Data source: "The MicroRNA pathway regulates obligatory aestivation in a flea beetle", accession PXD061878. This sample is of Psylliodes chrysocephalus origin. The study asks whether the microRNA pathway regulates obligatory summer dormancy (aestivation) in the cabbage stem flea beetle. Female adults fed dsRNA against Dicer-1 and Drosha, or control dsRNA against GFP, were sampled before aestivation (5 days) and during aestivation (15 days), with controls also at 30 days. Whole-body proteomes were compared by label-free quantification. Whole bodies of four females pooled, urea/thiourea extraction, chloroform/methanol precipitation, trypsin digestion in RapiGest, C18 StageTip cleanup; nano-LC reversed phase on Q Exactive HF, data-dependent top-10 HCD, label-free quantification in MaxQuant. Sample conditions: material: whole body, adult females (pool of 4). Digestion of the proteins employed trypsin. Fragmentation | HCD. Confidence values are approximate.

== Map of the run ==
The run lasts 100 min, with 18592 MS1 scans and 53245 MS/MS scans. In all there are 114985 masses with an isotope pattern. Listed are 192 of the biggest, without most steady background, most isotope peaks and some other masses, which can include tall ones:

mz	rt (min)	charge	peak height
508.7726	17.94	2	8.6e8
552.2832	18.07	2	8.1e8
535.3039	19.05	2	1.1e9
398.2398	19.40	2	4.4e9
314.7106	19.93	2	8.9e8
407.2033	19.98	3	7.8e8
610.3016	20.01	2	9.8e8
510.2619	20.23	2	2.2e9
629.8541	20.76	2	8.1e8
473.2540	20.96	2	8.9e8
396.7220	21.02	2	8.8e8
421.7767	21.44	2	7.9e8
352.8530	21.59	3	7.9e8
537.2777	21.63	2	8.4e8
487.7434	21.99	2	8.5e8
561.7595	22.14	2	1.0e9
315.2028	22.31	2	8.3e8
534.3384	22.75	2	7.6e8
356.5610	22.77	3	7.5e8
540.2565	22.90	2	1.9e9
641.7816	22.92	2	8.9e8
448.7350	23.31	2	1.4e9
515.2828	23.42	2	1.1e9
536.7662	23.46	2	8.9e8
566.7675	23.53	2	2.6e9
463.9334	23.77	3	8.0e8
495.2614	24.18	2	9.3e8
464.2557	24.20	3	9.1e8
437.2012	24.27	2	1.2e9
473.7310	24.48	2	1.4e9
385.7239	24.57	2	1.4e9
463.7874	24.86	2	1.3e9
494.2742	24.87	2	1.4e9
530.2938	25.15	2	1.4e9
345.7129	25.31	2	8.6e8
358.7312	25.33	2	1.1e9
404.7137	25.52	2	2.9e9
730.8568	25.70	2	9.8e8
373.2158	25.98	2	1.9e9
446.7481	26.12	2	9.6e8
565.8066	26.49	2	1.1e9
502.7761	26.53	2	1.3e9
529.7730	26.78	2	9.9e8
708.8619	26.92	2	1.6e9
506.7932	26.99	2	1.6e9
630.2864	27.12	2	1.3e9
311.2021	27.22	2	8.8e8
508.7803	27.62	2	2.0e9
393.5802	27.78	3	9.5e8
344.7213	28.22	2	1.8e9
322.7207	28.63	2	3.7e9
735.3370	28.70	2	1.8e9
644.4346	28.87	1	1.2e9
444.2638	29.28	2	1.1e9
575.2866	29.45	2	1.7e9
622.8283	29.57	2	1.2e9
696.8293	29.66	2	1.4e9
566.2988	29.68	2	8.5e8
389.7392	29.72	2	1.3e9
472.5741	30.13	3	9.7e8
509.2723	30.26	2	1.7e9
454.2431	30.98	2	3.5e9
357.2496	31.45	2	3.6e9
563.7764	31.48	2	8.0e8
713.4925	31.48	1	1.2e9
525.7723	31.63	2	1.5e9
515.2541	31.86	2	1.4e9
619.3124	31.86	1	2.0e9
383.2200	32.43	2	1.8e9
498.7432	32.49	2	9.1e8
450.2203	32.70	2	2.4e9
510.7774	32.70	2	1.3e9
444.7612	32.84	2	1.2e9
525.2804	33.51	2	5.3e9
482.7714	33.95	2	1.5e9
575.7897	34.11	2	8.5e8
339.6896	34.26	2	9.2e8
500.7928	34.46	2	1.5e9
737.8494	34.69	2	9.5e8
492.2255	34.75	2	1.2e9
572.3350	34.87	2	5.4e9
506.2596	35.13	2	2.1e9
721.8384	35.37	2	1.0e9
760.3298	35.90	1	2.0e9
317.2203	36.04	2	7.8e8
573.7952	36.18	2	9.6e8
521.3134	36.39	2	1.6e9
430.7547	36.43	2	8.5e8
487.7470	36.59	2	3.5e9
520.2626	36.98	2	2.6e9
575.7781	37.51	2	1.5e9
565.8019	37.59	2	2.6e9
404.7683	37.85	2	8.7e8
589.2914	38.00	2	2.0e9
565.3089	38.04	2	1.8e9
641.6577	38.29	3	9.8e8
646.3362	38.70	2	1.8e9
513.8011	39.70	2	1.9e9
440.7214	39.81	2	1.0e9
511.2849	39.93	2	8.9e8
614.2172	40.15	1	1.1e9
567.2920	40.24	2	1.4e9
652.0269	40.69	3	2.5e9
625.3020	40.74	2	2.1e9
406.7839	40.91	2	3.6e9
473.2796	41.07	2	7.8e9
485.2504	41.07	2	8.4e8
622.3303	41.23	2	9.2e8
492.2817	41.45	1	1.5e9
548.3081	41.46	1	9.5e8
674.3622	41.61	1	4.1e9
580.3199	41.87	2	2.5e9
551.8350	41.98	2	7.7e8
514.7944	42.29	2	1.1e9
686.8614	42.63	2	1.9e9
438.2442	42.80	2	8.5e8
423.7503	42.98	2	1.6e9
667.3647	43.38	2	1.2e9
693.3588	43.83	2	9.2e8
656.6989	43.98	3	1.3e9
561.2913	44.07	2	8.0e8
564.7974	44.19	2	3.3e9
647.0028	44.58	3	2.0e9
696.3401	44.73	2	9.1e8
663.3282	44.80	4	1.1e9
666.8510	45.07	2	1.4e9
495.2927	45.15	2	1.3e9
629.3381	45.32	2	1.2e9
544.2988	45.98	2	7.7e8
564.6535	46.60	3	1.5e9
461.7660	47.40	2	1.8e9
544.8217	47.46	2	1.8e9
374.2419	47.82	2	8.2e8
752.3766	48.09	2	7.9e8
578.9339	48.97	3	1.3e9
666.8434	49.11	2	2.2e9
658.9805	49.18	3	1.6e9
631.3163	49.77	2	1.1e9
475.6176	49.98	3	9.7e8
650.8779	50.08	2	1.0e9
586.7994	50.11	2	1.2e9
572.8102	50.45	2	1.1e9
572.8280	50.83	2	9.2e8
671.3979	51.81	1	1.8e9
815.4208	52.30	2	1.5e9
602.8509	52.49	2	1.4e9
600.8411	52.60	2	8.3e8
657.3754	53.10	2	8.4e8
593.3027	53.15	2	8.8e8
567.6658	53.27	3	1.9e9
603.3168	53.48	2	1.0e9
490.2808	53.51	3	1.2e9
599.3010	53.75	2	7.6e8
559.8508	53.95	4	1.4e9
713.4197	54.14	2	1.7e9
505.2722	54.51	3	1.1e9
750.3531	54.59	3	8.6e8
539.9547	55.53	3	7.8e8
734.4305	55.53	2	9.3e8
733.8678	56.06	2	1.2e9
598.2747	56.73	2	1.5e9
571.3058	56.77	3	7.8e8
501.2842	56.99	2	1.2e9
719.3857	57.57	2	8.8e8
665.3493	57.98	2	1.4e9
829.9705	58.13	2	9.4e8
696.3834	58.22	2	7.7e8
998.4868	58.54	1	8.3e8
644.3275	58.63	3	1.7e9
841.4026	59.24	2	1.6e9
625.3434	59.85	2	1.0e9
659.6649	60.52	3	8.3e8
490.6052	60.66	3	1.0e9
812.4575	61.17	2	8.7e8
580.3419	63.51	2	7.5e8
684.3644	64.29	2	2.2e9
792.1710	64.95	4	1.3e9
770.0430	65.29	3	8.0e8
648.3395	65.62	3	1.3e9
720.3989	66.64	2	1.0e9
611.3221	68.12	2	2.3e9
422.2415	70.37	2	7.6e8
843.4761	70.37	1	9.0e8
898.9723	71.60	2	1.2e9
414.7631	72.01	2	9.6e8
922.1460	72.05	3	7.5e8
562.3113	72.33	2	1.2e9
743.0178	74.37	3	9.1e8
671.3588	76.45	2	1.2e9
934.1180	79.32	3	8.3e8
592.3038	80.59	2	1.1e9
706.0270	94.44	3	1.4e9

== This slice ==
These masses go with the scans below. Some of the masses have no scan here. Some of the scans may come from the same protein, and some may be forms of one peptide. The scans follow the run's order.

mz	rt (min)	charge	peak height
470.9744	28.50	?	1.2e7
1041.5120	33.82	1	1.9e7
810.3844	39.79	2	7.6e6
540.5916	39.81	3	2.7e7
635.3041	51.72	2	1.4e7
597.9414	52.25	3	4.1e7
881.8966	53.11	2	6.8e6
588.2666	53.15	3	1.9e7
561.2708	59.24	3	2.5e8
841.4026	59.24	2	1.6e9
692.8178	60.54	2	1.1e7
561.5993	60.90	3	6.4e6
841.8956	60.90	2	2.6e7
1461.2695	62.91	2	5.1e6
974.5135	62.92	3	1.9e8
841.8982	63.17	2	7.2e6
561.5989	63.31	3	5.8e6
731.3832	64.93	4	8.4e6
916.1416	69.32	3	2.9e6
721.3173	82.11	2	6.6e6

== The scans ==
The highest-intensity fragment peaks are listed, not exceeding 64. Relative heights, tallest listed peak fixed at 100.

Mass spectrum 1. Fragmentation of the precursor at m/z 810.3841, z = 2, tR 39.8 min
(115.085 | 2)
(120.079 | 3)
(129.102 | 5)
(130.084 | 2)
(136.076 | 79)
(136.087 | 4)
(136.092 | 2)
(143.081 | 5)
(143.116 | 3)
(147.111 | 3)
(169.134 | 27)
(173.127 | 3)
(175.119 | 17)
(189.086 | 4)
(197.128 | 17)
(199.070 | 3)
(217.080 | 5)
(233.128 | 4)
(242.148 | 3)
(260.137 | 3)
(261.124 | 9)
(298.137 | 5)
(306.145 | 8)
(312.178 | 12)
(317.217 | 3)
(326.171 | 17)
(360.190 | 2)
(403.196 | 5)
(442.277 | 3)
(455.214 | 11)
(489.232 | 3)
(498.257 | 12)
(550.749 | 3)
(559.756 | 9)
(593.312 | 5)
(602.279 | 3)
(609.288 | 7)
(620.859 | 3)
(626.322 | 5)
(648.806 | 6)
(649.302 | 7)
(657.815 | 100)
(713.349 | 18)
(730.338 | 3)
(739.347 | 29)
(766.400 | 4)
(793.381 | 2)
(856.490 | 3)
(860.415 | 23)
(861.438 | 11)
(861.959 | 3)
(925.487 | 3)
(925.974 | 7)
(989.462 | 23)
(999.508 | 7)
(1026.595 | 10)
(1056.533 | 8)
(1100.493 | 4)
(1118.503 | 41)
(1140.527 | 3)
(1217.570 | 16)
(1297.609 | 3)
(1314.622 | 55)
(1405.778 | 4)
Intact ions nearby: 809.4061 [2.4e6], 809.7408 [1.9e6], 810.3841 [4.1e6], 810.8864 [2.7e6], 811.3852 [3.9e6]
Candidate peptides:
  AAYPVEEFSQWHR | high
Annotation: [(115.085, "a2"), (120.079, "imm(F)"), (136.076, "imm(Y)"), (143.081, "b2"), (169.134, "int. PV-CO"), (175.119, "y1"), (197.128, "int. PV"), (233.128, "int. YP-CO"), (261.124, "int. YP"), (306.145, "b3"), (312.178, "y2"), (326.171, "int. PVE"), (360.190, "int. YPV"), (403.196, "b4"), (455.214, "int. PVEE"), (489.232, "int. YPVE"), (498.257, "y3"), (550.749, "y8-H2O++"), (559.756, "y8++"), (602.279, "int. PVEEF"), (609.288, "y9++"), (626.322, "y4"), (648.806, "y10-H2O++"), (649.302, "y10-NH3++"), (657.815, "y10++"), (713.349, "y5"), (730.338, "y11-H2O++"), (739.347, "y11++"), (860.415, "y6"), (989.462, "y7"), (1100.493, "y8-H2O"), (1118.503, "y8"), (1217.570, "y9"), (1314.622, "y10")]

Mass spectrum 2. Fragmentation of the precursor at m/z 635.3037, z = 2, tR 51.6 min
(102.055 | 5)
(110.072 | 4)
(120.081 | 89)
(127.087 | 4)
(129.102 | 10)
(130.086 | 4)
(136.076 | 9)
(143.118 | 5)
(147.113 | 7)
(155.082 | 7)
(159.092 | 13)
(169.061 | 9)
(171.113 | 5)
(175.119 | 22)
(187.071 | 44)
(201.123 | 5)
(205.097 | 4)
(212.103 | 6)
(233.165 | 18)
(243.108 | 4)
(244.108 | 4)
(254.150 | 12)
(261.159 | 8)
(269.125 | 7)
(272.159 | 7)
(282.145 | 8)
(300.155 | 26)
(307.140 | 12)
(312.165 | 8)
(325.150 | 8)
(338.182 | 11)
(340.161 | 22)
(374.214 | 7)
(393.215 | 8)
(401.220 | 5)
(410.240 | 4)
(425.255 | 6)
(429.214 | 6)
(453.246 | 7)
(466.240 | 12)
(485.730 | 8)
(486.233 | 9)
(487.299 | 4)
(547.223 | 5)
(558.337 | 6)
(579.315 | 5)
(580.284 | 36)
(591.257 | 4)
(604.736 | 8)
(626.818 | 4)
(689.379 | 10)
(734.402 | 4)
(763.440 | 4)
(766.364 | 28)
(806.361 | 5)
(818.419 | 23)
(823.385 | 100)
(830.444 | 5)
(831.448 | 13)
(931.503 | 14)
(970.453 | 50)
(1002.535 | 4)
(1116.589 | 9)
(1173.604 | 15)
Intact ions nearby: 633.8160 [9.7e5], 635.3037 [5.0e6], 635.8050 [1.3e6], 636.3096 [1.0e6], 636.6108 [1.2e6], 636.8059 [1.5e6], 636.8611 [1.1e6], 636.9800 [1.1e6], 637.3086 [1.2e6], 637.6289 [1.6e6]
Candidate peptides:
  EGLFGWNQYR | high
Annotation: [(102.055, "a1"), (120.081, "imm(F)"), (136.076, "imm(Y)"), (143.118, "int. GL-CO"), (159.092, "imm(W)"), (169.061, "b2-H2O"), (171.113, "int. GL"), (175.119, "y1"), (187.071, "b2"), (205.097, "int. FG"), (233.165, "int. LF-CO"), (243.108, "int. NQ"), (244.108, "int. GW"), (261.159, "int. LF"), (272.159, "a3"), (282.145, "b3-H2O"), (300.155, "b3"), (338.182, "y2"), (429.214, "b4-H2O"), (466.240, "y3"), (485.730, "y7++"), (486.233, "b5-H2O"), (580.284, "y4"), (766.364, "y5"), (806.361, "y6-NH3"), (823.385, "y6"), (970.453, "y7")]

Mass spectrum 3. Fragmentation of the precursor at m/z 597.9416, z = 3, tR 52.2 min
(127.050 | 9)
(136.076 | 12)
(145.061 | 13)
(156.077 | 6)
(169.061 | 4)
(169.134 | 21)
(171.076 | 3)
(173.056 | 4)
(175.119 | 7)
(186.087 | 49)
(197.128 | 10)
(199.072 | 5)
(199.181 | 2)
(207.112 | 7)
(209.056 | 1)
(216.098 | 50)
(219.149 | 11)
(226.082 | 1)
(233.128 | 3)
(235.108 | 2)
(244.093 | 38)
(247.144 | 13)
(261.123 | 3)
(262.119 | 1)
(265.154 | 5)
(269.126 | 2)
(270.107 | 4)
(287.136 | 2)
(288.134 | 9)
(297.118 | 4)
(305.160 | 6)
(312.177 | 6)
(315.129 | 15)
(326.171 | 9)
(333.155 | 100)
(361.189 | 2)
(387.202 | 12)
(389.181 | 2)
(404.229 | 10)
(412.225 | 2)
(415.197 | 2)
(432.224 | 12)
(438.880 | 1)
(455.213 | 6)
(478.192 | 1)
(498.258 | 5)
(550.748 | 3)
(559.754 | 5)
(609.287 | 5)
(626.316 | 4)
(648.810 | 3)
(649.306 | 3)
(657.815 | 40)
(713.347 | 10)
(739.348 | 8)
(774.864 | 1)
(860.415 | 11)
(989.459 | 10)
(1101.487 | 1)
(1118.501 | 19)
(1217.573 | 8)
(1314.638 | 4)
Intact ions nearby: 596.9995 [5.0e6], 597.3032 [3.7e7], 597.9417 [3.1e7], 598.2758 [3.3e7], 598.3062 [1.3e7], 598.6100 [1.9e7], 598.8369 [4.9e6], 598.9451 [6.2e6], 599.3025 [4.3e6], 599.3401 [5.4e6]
Compared with scan 1, this peptide measures about 172.05 Da heavier. The peaks in common include scan 1's y6, y7, y8, y8++, y9, y9++, y10++ and y11++. Moved by the same mass: that scan's b2 to 315.129 (b3 here), b3 to 478.192 (b4 here).
Candidate peptides:
  [Carbamidomethyl]-DAAYPVEEFSQWHR | medium
  D[Carbamidomethyl]AAYPVEEFSQWHR | very low
Positional isomers that this scan does not fully resolve.
Annotation (first sequence): [(136.076, "imm(Y)"), (145.061, "a1"), (169.134, "int. PV-CO"), (173.056, "b1"), (175.119, "y1"), (197.128, "int. PV"), (207.112, "int. AY-CO"), (216.098, "a2"), (226.082, "b2-H2O"), (233.128, "int. YP-CO"), (235.108, "int. AY"), (244.093, "b2"), (261.123, "int. YP"), (287.136, "a3"), (297.118, "b3-H2O"), (312.177, "y2"), (315.129, "b3"), (326.171, "int. PVE"), (455.213, "int. PVEE"), (478.192, "b4"), (498.258, "y3"), (550.748, "y8-H2O++"), (559.754, "y8++"), (609.287, "y9++"), (626.316, "y4"), (648.810, "y10-H2O++"), (649.306, "y10-NH3++"), (657.815, "y10++"), (713.347, "y5"), (739.348, "y11++"), (774.864, "y12++"), (860.415, "y6"), (989.459, "y7"), (1118.501, "y8"), (1217.573, "y9")]

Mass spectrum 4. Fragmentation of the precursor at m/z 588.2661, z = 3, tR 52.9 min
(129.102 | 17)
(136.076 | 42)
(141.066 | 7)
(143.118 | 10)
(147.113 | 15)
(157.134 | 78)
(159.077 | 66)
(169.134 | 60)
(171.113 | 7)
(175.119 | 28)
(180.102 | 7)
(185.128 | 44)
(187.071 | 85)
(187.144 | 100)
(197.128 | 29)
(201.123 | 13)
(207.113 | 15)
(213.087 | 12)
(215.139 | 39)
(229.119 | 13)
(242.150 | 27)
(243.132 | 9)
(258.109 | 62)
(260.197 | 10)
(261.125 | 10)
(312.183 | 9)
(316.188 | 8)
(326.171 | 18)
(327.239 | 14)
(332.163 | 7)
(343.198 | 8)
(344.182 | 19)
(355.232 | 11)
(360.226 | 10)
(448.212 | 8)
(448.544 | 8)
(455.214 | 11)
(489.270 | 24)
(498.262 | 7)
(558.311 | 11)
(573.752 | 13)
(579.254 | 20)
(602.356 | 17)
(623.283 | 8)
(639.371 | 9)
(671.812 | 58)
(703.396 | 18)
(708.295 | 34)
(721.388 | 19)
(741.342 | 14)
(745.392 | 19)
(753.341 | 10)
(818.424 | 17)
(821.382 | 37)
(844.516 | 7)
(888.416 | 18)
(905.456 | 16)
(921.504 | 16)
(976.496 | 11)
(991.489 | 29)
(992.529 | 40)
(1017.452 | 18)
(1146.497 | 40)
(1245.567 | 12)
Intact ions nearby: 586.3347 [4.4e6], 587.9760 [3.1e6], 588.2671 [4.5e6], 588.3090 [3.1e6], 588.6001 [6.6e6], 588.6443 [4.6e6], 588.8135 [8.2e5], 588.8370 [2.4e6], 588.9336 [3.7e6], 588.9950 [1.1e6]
Candidate peptides:
  DAAYPVEEFS[Formyl]QWHR | fairly high
Annotation: [(136.076, "imm(Y)"), (159.077, "a2"), (175.119, "y1"), (187.071, "b2"), (258.109, "b3"), (326.171, "int. PVE"), (332.163, "int. AYP"), (455.214, "int. PVEE"), (498.262, "y3"), (573.752, "y8++"), (623.283, "y9++"), (671.812, "y10++"), (741.342, "y5"), (753.341, "y11++"), (888.416, "y6"), (1017.452, "y7"), (1146.497, "y8"), (1245.567, "y9")]

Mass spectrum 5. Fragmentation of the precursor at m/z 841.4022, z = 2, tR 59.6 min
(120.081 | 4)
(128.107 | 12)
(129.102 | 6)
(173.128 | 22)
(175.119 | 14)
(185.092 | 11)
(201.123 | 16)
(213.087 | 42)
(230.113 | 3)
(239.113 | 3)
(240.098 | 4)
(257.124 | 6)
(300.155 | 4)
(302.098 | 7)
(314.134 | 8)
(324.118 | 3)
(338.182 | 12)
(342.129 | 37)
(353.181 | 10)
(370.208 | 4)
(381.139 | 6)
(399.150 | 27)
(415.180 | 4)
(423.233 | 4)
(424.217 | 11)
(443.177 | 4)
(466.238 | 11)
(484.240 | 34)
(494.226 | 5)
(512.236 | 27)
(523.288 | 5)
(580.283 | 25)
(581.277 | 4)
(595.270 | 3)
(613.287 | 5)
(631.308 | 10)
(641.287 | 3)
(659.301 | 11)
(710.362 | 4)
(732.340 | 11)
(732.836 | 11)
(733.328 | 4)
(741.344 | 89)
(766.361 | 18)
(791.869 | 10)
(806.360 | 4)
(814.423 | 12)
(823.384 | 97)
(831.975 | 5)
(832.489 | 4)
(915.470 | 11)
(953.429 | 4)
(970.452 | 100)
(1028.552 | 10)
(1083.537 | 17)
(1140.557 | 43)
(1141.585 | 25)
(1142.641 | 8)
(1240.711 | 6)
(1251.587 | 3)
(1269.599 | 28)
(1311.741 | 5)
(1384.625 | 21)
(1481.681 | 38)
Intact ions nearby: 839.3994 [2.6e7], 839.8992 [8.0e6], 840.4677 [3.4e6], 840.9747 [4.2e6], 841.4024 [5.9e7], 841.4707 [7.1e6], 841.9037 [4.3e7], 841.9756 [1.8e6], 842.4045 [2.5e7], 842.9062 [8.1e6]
Against scan 2, this peptide measures about 412.20 Da heavier. Shared peaks include that scan's y1, y2, y3, y4, y5, y6 and y7.
Candidate peptides:
  VTPDEGLFGWNQYR | high
Annotation: [(120.081, "imm(F)"), (173.128, "a2"), (175.119, "y1"), (185.092, "int. PD-CO"), (201.123, "b2"), (213.087, "int. PD"), (300.155, "int. EGL"), (302.098, "int. DEG"), (314.134, "int. TPD"), (324.118, "int. PDE-H2O"), (338.182, "y2"), (342.129, "int. PDE"), (399.150, "int. PDEG"), (415.180, "int. DEGL"), (443.177, "int. TPDE"), (466.238, "y3"), (512.236, "int. PDEGL"), (580.283, "y4"), (659.301, "int. PDEGLF"), (732.340, "y12-H2O++"), (732.836, "y12-NH3++"), (741.344, "y12++"), (766.361, "y5"), (791.869, "y13++"), (806.360, "y6-NH3"), (823.384, "y6"), (953.429, "y7-NH3"), (970.452, "y7"), (1083.537, "y8"), (1140.557, "y9"), (1251.587, "y10-H2O"), (1269.599, "y10"), (1384.625, "y11"), (1481.681, "y12")]

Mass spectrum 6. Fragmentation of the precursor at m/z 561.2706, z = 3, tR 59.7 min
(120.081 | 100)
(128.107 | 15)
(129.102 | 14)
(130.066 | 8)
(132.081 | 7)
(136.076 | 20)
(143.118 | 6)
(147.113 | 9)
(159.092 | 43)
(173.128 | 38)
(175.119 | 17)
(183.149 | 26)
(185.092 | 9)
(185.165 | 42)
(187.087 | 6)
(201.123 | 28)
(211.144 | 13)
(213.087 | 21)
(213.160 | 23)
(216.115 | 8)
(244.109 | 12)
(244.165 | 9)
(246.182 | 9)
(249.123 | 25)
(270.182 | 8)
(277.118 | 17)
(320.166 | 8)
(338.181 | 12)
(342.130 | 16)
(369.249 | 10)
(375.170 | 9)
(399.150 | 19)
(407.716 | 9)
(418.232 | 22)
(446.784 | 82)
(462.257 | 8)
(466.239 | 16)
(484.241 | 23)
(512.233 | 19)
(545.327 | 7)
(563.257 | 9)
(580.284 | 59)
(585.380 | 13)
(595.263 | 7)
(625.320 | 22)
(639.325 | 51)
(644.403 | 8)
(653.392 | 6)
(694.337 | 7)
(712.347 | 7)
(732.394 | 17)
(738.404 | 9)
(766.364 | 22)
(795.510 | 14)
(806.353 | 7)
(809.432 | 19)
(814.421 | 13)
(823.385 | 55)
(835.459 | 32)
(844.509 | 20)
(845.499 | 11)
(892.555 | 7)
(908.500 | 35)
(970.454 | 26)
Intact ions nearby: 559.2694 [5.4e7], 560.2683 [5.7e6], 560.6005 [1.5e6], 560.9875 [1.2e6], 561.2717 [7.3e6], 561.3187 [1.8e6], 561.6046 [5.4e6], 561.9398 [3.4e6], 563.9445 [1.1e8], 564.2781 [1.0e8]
The same neutral mass as scan 5, in a different charge state and at about the same time. Shared peaks include scan 5's b2, y1, y2, y3, y4, y5, y6 and y7.
Candidate peptides:
  VTPDEGLFGWNQYR | high
Annotation: [(120.081, "imm(F)"), (136.076, "imm(Y)"), (159.092, "imm(W)"), (173.128, "a2"), (175.119, "y1"), (201.123, "b2"), (270.182, "a3"), (338.181, "y2"), (342.130, "int. PDE"), (375.170, "y5-NH3++"), (399.150, "int. PDEG"), (466.239, "y3"), (512.233, "int. PDEGL"), (563.257, "y4-NH3"), (580.284, "y4"), (694.337, "b7-H2O"), (712.347, "b7"), (766.364, "y5"), (806.353, "y6-NH3"), (823.385, "y6"), (970.454, "y7")]

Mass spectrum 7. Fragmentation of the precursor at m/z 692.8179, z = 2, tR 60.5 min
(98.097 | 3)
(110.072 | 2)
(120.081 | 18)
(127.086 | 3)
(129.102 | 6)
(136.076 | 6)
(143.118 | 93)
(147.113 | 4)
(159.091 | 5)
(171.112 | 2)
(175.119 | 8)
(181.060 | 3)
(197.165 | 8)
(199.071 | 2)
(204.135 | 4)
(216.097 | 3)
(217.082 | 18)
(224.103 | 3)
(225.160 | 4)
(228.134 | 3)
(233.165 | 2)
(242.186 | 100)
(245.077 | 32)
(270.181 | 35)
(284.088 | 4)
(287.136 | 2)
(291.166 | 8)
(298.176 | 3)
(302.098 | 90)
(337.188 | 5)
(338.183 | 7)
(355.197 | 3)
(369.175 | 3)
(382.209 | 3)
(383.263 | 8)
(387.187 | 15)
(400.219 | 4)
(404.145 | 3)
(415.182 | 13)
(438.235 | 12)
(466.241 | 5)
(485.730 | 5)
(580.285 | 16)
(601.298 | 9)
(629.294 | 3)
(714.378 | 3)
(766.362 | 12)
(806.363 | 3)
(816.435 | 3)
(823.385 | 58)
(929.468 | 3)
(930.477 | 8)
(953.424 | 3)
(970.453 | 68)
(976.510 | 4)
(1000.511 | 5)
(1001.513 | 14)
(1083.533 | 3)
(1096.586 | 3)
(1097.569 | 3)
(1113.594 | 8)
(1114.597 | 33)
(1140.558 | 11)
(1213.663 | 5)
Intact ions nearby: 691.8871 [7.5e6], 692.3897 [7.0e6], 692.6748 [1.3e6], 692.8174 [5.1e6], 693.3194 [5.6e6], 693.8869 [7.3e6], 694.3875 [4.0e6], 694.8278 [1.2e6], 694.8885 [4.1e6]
Compared with scan 2, this peptide measures about 115.03 Da heavier. Recurring here: scan 2's y1, y2, y3, y4, y5, y6, y7 and y7++. Shifted by that mass: that scan's b2 to 302.098 (b3 here), b3 to 415.182 (b4 here).
Candidate peptides:
  DEGLFGWNQYR | high
Annotation: [(120.081, "imm(F)"), (136.076, "imm(Y)"), (143.118, "int. GL-CO"), (159.091, "imm(W)"), (171.112, "int. GL"), (175.119, "y1"), (217.082, "a2"), (245.077, "b2"), (284.088, "b3-H2O"), (302.098, "b3"), (338.183, "y2"), (387.187, "a4"), (415.182, "b4"), (466.241, "y3"), (485.730, "y7++"), (580.285, "y4"), (766.362, "y5"), (806.363, "y6-NH3"), (823.385, "y6"), (953.424, "y7-NH3"), (970.453, "y7"), (1083.533, "y8"), (1140.558, "y9")]

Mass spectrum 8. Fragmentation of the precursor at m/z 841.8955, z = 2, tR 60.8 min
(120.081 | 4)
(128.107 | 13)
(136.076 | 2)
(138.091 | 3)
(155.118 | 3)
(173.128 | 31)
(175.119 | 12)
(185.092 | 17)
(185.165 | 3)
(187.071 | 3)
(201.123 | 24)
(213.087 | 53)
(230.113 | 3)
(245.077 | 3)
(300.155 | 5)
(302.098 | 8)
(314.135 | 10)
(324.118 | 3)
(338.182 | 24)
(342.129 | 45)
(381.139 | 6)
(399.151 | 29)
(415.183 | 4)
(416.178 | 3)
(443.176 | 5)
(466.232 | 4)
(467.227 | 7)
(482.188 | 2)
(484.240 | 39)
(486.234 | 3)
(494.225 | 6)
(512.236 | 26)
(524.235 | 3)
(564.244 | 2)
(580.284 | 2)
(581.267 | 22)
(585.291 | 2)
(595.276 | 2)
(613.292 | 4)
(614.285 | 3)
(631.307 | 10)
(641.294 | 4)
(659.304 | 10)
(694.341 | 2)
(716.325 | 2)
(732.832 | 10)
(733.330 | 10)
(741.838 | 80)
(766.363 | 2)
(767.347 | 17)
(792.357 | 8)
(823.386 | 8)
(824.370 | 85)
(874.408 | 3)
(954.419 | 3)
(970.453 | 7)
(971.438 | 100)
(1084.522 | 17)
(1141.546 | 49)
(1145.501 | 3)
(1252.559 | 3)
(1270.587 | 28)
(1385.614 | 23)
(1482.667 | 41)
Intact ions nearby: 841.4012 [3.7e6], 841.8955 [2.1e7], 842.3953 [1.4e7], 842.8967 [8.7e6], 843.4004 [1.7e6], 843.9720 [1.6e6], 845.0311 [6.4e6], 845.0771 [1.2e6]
Relative to scan 6, this peptide measures about 0.99 Da heavier. Shared peaks include that scan's b2, y1 and y2. Moved by the same mass: scan 6's y3 to 467.227, y4 to 581.267, y5 to 767.347, y6 to 824.370, y7 to 971.438.
Candidate peptides:
  VTPDEGLFGWNQ[Deamidated]YR | high
Annotation: [(120.081, "imm(F)"), (136.076, "imm(Y)"), (173.128, "a2"), (175.119, "y1"), (185.092, "int. PD-CO"), (187.071, "int. EG"), (201.123, "b2"), (213.087, "int. PD"), (245.077, "int. DE"), (300.155, "int. EGL"), (302.098, "int. DEG"), (314.135, "int. TPD"), (324.118, "int. PDE-H2O"), (338.182, "y2"), (342.129, "int. PDE"), (399.151, "int. PDEG"), (415.183, "int. DEGL"), (443.176, "int. TPDE"), (467.227, "y3"), (512.236, "int. PDEGL"), (524.235, "b5-H2O"), (564.244, "y4-NH3"), (581.267, "y4"), (659.304, "int. PDEGLF"), (694.341, "b7-H2O"), (732.832, "y12-H2O++"), (733.330, "y12-NH3++"), (741.838, "y12++"), (767.347, "y5"), (792.357, "y13++"), (824.370, "y6"), (954.419, "y7-NH3"), (971.438, "y7"), (1084.522, "y8"), (1141.546, "y9"), (1270.587, "y10"), (1385.614, "y11"), (1482.667, "y12")]

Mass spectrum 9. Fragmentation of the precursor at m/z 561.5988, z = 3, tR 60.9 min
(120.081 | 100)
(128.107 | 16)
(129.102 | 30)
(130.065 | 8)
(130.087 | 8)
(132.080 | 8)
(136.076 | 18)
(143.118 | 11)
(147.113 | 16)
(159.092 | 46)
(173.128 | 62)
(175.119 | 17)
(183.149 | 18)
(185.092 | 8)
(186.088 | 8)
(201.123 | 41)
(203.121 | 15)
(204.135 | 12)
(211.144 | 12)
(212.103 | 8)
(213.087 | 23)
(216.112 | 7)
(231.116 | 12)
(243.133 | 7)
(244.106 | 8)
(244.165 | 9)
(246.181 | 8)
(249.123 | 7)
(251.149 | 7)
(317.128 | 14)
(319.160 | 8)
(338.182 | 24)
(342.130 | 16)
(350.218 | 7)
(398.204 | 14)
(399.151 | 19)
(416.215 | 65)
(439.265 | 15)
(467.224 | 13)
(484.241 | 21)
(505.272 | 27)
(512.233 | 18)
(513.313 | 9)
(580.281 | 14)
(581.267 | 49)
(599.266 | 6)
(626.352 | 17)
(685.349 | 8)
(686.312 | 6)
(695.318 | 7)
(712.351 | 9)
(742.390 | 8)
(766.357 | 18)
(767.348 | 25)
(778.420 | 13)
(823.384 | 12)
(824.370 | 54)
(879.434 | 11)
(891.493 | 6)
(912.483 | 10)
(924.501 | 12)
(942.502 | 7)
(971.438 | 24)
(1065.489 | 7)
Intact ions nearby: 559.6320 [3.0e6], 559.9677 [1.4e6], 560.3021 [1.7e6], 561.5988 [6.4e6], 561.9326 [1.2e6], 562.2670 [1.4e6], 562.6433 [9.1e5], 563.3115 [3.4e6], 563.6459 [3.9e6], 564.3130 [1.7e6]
The same neutral mass as scan 8, in a different charge state and at about the same time. Shared peaks include scan 8's b2, y1, y2, y3, y4, y5, y6 and y7.
Candidate peptides:
  VTPDEGLFGWNQ[Deamidated]YR | fairly high
Annotation: [(120.081, "imm(F)"), (136.076, "imm(Y)"), (159.092, "imm(W)"), (173.128, "a2"), (175.119, "y1"), (185.092, "int. PD-CO"), (201.123, "b2"), (213.087, "int. PD"), (216.112, "int. GW-CO"), (244.106, "int. GW"), (338.182, "y2"), (342.130, "int. PDE"), (399.151, "int. PDEG"), (467.224, "y3"), (512.233, "int. PDEGL"), (581.267, "y4"), (599.266, "b6"), (712.351, "b7"), (767.348, "y5"), (824.370, "y6"), (971.438, "y7")]

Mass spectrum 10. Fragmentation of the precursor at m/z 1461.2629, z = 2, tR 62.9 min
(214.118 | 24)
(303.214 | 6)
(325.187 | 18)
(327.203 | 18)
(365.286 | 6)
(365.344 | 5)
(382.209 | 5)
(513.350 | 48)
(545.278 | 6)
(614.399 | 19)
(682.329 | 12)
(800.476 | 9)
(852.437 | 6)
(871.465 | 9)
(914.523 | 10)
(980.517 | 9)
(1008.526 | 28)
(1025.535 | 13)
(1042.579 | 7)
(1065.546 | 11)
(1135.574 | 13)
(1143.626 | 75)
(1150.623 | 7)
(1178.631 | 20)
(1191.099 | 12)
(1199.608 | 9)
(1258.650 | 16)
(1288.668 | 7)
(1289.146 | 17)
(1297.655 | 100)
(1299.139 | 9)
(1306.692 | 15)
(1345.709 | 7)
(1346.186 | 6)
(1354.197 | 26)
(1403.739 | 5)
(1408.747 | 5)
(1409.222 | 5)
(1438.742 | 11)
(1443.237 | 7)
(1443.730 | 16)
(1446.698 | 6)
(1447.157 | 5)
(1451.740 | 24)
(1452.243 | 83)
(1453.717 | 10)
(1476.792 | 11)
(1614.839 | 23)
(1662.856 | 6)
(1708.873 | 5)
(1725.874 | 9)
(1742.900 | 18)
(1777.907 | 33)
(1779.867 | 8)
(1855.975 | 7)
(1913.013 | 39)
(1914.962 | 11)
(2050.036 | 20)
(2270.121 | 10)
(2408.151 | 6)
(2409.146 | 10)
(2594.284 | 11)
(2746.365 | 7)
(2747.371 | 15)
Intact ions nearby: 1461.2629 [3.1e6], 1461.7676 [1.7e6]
Candidate peptides:
  NVLPVQGYHGIQGLWDTQNWTPLKR via the M+1 peak | high
Annotation: [(214.118, "b2"), (303.214, "y2"), (325.187, "int. PVQ"), (327.203, "b3"), (382.209, "int. PVQG"), (513.350, "y4"), (614.399, "y5"), (682.329, "int. PVQGYH"), (800.476, "y6"), (871.465, "b8"), (914.523, "y7"), (1008.526, "b9"), (1025.535, "y17++"), (1042.579, "y8"), (1065.546, "b10"), (1135.574, "y19++"), (1143.626, "y9"), (1178.631, "b11"), (1191.099, "y20-NH3++"), (1199.608, "y20++"), (1258.650, "y10"), (1288.668, "b12-H2O"), (1289.146, "y22-NH3++"), (1297.655, "y22++"), (1306.692, "b12"), (1345.709, "b13-H2O"), (1354.197, "y23++"), (1403.739, "y24++"), (1451.740, "parent-H2O++"), (1452.243, "parent-NH3++"), (1476.792, "b14"), (1614.839, "y13"), (1662.856, "b15"), (1725.874, "y14-NH3"), (1742.900, "y14"), (1777.907, "b16"), (1855.975, "y15"), (1913.013, "y16"), (2050.036, "y17"), (2270.121, "y19"), (2408.151, "b21"), (2409.146, "b21 M+1")]

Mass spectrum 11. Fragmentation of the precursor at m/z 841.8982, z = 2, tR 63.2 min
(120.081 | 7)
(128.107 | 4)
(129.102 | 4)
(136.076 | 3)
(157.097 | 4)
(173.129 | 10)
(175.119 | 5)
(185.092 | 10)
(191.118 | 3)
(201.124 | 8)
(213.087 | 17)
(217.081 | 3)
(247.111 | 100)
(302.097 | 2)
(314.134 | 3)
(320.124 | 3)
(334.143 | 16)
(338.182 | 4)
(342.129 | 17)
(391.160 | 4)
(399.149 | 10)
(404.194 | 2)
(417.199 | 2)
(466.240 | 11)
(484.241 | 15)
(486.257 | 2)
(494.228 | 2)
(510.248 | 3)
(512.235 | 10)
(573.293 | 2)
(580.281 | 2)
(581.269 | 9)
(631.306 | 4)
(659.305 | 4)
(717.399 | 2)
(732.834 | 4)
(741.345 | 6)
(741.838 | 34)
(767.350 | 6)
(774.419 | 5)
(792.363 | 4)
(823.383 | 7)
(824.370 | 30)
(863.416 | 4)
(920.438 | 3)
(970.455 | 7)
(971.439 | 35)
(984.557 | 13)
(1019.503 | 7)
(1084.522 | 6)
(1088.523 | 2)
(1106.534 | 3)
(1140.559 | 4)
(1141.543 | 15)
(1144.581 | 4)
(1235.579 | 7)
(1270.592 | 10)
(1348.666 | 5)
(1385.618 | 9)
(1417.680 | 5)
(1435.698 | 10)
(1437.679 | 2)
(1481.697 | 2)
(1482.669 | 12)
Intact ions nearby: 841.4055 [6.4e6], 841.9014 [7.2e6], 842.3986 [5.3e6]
Same precursor as scan 8, but 2 min later. A modification may sit on another residue here, which would move the fragments between the two sites. The peaks in common include that scan's y7, y8, y9, y10, y11, y12, y12++ and y13++.
Candidate peptides:
  VTPDEGLFGWN[Deamidated]QYR | fairly high
Annotation: [(120.081, "imm(F)"), (136.076, "imm(Y)"), (173.129, "a2"), (175.119, "y1"), (201.124, "b2"), (302.097, "int. DEG"), (314.134, "int. TPD"), (338.182, "y2"), (342.129, "int. PDE"), (399.149, "int. PDEG"), (466.240, "y3"), (512.235, "int. PDEGL"), (581.269, "y4"), (659.305, "int. PDEGLF"), (732.834, "y12-H2O++"), (741.838, "y12++"), (767.350, "y5"), (792.363, "y13++"), (824.370, "y6"), (971.439, "y7"), (1084.522, "y8"), (1141.543, "y9"), (1270.592, "y10"), (1385.618, "y11"), (1482.669, "y12")]

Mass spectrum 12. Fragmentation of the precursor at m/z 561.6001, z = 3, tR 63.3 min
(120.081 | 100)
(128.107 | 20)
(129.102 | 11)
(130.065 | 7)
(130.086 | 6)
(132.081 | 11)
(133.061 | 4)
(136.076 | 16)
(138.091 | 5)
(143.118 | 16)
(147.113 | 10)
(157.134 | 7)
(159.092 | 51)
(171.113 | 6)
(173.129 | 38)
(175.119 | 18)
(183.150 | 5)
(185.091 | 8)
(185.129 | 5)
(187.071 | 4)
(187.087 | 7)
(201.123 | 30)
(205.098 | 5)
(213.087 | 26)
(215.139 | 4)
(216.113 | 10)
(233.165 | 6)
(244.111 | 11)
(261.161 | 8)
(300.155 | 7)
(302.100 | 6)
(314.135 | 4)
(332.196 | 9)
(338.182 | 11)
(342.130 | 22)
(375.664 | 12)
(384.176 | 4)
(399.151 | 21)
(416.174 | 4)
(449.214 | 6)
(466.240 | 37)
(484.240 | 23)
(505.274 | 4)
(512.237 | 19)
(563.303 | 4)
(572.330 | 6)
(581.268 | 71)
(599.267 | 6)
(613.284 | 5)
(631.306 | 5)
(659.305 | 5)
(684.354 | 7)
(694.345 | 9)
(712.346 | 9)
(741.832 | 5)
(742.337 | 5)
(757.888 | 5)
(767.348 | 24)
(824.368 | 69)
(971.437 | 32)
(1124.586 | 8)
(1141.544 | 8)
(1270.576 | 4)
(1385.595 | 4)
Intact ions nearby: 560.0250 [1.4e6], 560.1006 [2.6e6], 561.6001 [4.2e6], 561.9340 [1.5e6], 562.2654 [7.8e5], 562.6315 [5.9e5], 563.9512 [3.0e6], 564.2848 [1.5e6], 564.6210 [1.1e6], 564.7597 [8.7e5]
Same neutral mass as scan 8, in a different charge state, but 2 min later. A modification may sit on another residue here, which would move the fragments between the two sites. The peaks in common include that scan's y2, y4, y5, y6, y7, y9, y10 and y12++.
Candidate peptides:
  VTPDEGLFGWN[Deamidated]QYR | high
Annotation: [(120.081, "imm(F)"), (136.076, "imm(Y)"), (143.118, "int. GL-CO"), (159.092, "imm(W)"), (171.113, "int. GL"), (173.129, "a2"), (175.119, "y1"), (185.091, "int. PD-CO"), (187.071, "int. EG"), (201.123, "b2"), (205.098, "int. FG"), (213.087, "int. PD"), (233.165, "int. LF-CO"), (261.161, "int. LF"), (300.155, "int. EGL"), (302.100, "int. DEG"), (314.135, "int. TPD"), (338.182, "y2"), (342.130, "int. PDE"), (375.664, "y5-NH3++"), (384.176, "y5++"), (399.151, "int. PDEG"), (449.214, "y3-NH3"), (466.240, "y3"), (512.237, "int. PDEGL"), (581.268, "y4"), (599.267, "b6"), (659.305, "int. PDEGLF"), (684.354, "a7"), (694.345, "b7-H2O"), (712.346, "b7"), (741.832, "y12++"), (742.337, "y12++ M+1"), (767.348, "y5"), (824.368, "y6"), (971.437, "y7"), (1141.544, "y9"), (1270.576, "y10")]

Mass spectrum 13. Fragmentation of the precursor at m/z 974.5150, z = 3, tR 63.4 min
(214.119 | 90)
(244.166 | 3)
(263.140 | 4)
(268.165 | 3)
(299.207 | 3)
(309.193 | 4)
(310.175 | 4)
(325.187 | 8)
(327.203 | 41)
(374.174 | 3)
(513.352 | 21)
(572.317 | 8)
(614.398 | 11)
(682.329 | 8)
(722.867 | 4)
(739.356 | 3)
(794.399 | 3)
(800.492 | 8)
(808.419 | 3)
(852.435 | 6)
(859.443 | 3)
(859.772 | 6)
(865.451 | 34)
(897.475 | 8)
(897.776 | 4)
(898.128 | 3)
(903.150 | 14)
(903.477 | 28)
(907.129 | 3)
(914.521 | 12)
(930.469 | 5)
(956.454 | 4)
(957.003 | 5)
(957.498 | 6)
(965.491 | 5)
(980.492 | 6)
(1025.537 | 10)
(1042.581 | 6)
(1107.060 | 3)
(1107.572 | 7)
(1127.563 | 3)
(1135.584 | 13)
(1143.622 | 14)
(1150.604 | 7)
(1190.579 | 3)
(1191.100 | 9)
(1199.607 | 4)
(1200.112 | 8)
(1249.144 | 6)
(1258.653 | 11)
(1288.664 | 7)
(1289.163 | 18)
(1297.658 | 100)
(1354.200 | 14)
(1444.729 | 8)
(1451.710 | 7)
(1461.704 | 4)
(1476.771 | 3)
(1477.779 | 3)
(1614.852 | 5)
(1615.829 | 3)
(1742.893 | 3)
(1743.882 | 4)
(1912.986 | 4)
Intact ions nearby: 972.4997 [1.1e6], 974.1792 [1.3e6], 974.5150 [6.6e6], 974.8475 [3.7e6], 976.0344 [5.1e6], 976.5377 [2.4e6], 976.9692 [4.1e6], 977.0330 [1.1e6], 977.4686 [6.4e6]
Candidate peptides:
  NVLPVQGYHGIQGLWDTQNWTPLKR via the M+1 peak | high
Annotation: [(214.119, "b2"), (299.207, "a3"), (309.193, "b3-H2O"), (310.175, "b3-NH3"), (325.187, "int. PVQ"), (327.203, "b3"), (513.352, "y4"), (572.317, "y9++"), (614.398, "y5"), (682.329, "int. PVQGYH"), (722.867, "y11++"), (800.492, "y6"), (865.451, "y22+++"), (914.521, "y7"), (957.003, "y16++"), (957.498, "y16++ M+1"), (1025.537, "y17++"), (1042.581, "y8"), (1107.060, "y18++"), (1135.584, "y19++"), (1143.622, "y9"), (1190.579, "y20-H2O++"), (1191.100, "y20-NH3++"), (1199.607, "y20++"), (1200.112, "y20++ M+1"), (1249.144, "y21++"), (1258.653, "y10"), (1288.664, "b12-H2O"), (1289.163, "y22-NH3++"), (1297.658, "y22++"), (1354.200, "y23++"), (1444.729, "y11"), (1476.771, "b14"), (1477.779, "b14 M+1"), (1614.852, "y13"), (1742.893, "y14"), (1743.882, "y14 M+1"), (1912.986, "y16")]

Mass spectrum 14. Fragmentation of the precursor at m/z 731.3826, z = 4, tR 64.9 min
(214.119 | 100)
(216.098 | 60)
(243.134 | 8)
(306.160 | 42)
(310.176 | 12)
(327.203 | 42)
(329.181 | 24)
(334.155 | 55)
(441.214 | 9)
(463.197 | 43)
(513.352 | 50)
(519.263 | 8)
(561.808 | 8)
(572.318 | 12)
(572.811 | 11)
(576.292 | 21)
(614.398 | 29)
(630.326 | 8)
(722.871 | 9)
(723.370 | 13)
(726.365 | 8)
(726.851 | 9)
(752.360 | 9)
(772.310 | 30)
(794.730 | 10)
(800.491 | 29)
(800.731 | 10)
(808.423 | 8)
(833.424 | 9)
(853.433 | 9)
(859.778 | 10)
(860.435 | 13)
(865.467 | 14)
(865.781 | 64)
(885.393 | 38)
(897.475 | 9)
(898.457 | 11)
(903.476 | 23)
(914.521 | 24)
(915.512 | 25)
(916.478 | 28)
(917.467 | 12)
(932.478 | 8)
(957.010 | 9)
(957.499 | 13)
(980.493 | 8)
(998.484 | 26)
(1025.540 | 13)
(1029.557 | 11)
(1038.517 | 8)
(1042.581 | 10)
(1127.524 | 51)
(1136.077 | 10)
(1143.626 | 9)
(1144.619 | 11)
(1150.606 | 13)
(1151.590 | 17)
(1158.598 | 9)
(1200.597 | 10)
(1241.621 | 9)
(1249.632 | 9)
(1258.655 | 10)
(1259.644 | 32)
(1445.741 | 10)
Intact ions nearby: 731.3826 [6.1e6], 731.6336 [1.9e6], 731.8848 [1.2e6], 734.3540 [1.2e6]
Candidate peptides:
  NVLPVQGYHGIQGLWDTQN[Deamidated]WTPLKR via the M+1 peak | low
  NVLPVQGYHGIQGLWDTQ[Deamidated]NWTPLKR via the M+1 peak | very low
  NVLPVQGYHGIQ[Deamidated]GLWDTQNWTPLKR via the M+1 peak | very low
Annotation (first sequence): [(214.119, "b2"), (310.176, "b3-NH3"), (327.203, "b3"), (513.352, "y4"), (572.811, "y9++"), (614.398, "y5"), (630.326, "y10++"), (723.370, "y11++"), (800.491, "y6"), (808.423, "y13++"), (833.424, "y21+++"), (865.781, "y22+++"), (903.476, "y23+++"), (915.512, "y7"), (916.478, "b24+++"), (957.499, "y16++"), (1025.540, "y8-H2O"), (1136.077, "y19++"), (1144.619, "y9"), (1241.621, "y10-H2O"), (1249.632, "y21++"), (1259.644, "y10"), (1445.741, "y11")]

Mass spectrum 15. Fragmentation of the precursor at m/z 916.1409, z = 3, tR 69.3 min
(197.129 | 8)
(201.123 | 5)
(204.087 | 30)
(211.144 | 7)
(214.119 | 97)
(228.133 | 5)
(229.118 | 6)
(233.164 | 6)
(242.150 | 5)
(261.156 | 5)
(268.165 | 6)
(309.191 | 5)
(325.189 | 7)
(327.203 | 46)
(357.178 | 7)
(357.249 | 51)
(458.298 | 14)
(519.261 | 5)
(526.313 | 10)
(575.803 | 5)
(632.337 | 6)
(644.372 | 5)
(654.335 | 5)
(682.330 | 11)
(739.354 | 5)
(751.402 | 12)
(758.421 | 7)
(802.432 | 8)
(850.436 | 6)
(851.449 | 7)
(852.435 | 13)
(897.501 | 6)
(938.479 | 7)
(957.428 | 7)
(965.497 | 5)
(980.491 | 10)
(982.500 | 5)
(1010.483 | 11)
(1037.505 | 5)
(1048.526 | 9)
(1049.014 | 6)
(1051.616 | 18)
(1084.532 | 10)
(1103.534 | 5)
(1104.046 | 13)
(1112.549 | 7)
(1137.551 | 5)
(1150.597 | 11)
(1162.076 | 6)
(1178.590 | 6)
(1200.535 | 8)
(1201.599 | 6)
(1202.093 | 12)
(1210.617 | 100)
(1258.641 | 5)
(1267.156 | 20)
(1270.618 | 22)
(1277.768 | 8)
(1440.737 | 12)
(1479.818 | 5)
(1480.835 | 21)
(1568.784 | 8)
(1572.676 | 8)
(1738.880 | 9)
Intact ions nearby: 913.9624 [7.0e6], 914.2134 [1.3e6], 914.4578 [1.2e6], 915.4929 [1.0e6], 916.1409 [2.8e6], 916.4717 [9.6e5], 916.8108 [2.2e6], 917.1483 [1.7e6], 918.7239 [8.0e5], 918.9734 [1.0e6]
Candidate peptides:
  NVLPVQGYHGIQGLWD[Dehydrated]TQNWTPLK | low
  NVLPVQGYHGIQGLWDT[Dehydrated]QNWTPLK | very low
Positional isomers that this scan does not fully resolve.
Annotation (first sequence): [(197.129, "int. PV"), (211.144, "int. LP"), (214.119, "b2"), (228.133, "int. VQ"), (242.150, "int. IQ"), (309.191, "b3-H2O"), (325.189, "int. PVQ"), (327.203, "b3"), (357.249, "y3"), (458.298, "y4"), (644.372, "y5"), (682.330, "int. PVQGYH"), (758.421, "y6"), (938.479, "y16++"), (1048.526, "y18++"), (1084.532, "y9"), (1103.534, "y19-H2O++"), (1104.046, "y19-NH3++"), (1112.549, "y19++"), (1162.076, "y20++"), (1201.599, "y21-H2O++"), (1202.093, "y21-NH3++"), (1210.617, "y21++"), (1258.641, "y22-NH3++"), (1267.156, "y22++"), (1270.618, "y10"), (1440.737, "y12"), (1568.784, "y13"), (1738.880, "y15")]

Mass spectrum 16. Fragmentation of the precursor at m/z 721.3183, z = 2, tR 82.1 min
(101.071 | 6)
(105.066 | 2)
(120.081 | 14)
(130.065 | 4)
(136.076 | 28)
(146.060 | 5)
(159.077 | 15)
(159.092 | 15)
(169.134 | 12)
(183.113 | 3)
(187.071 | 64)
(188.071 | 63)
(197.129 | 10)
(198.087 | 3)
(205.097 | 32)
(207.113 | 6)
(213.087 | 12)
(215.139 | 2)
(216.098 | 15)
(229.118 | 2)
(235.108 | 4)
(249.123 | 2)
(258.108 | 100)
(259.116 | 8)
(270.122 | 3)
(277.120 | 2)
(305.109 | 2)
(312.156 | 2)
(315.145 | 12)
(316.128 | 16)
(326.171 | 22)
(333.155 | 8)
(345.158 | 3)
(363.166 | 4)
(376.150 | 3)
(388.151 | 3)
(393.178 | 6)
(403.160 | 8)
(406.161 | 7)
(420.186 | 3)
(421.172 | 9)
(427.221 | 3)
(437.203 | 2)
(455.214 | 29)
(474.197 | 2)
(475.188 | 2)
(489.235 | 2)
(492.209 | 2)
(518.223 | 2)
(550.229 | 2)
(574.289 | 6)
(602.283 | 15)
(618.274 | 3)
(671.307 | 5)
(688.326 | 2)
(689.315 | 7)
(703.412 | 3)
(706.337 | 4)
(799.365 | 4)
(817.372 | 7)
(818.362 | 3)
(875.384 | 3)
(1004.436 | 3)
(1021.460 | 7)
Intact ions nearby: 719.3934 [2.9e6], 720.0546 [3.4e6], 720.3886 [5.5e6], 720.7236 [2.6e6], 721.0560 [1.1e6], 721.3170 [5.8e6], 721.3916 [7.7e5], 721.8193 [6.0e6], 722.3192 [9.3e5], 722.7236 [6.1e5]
Relative to scan 4, the neutral mass is about 321.15 Da lighter. Shared peaks include that scan's b2 and b3. Shifted by that mass: scan 4's y5 to 420.186 (y3 here).
Candidate peptides:
  DAAYPVEEFSQW | high
Annotation: [(101.071, "imm(Q)"), (120.081, "imm(F)"), (136.076, "imm(Y)"), (159.077, "a2"), (159.092, "imm(W)"), (169.134, "int. PV-CO"), (187.071, "b2"), (197.129, "int. PV"), (198.087, "int. SQ-H2O"), (205.097, "y1"), (207.113, "int. AY-CO"), (216.098, "int. SQ"), (229.118, "int. VE"), (235.108, "int. AY"), (249.123, "int. EF-CO"), (258.108, "b3"), (277.120, "int. EF"), (315.145, "y2-H2O"), (316.128, "y2-NH3"), (326.171, "int. PVE"), (333.155, "y2"), (345.158, "int. FSQ-H2O"), (363.166, "int. FSQ"), (388.151, "int. EEF-H2O"), (393.178, "a4"), (403.160, "b4-H2O"), (406.161, "int. EEF"), (420.186, "y3"), (421.172, "b4"), (455.214, "int. PVEE"), (489.235, "int. YPVE"), (492.209, "int. EFSQ"), (518.223, "b5"), (550.229, "y4-NH3"), (602.283, "int. PVEEF"), (689.315, "int. PVEEFS"), (875.384, "b8"), (1004.436, "b9-H2O"), (1021.460, "y8")]

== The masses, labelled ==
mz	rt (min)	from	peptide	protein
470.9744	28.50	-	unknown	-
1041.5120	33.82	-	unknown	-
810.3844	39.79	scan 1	AAYPVEEFSQWHR	Uncharacterized protein (A0A9P0CBI3)
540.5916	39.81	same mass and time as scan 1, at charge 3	AAYPVEEFSQWHR	Uncharacterized protein (A0A9P0CBI3)
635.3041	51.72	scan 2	EGLFGWNQYR	Uncharacterized protein (A0A9P0CBI3)
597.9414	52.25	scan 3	[Carbamidomethyl]-DAAYPVEEFSQWHR (site uncertain)	Uncharacterized protein (A0A9P0CBI3)
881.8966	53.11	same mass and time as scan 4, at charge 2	DAAYPVEEFS[Formyl]QWHR	Uncharacterized protein (A0A9P0CBI3)
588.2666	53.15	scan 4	DAAYPVEEFS[Formyl]QWHR	Uncharacterized protein (A0A9P0CBI3)
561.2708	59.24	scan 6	VTPDEGLFGWNQYR	Uncharacterized protein (A0A9P0CBI3)
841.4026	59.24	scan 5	VTPDEGLFGWNQYR	Uncharacterized protein (A0A9P0CBI3)
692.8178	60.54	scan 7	DEGLFGWNQYR	Uncharacterized protein (A0A9P0CBI3)
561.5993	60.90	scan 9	VTPDEGLFGWNQ[Deamidated]YR	Uncharacterized protein (A0A9P0CBI3)
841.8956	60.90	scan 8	VTPDEGLFGWNQ[Deamidated]YR	Uncharacterized protein (A0A9P0CBI3)
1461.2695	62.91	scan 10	NVLPVQGYHGIQGLWDTQNWTPLKR via the M+1 peak	Uncharacterized protein (A0A9P0CBI3)
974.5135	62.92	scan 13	NVLPVQGYHGIQGLWDTQNWTPLKR via the M+1 peak	Uncharacterized protein (A0A9P0CBI3)
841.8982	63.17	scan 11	VTPDEGLFGWN[Deamidated]QYR	Uncharacterized protein (A0A9P0CBI3)
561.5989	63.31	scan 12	VTPDEGLFGWN[Deamidated]QYR	Uncharacterized protein (A0A9P0CBI3)
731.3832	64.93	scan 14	NVLPVQGYHGIQGLWDTQN[Deamidated]WTPLKR via the M+1 peak (uncertain)	Uncharacterized protein (A0A9P0CBI3)
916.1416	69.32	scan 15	NVLPVQGYHGIQGLWD[Dehydrated]TQNWTPLK (site uncertain)	Uncharacterized protein (A0A9P0CBI3)
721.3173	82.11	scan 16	DAAYPVEEFSQW	Uncharacterized protein (A0A9P0CBI3)

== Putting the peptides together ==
- Scans 1, 2, 3, 4, 5, 6, 7, 8, 9, 10, 11, 12, 13, 14, 15 and 16: 8 peptides of Uncharacterized protein (PSYICH_LOCUS1702, A0A9P0CBI3). These scans cover residues 175-188 and 192-230 of its 375 residues.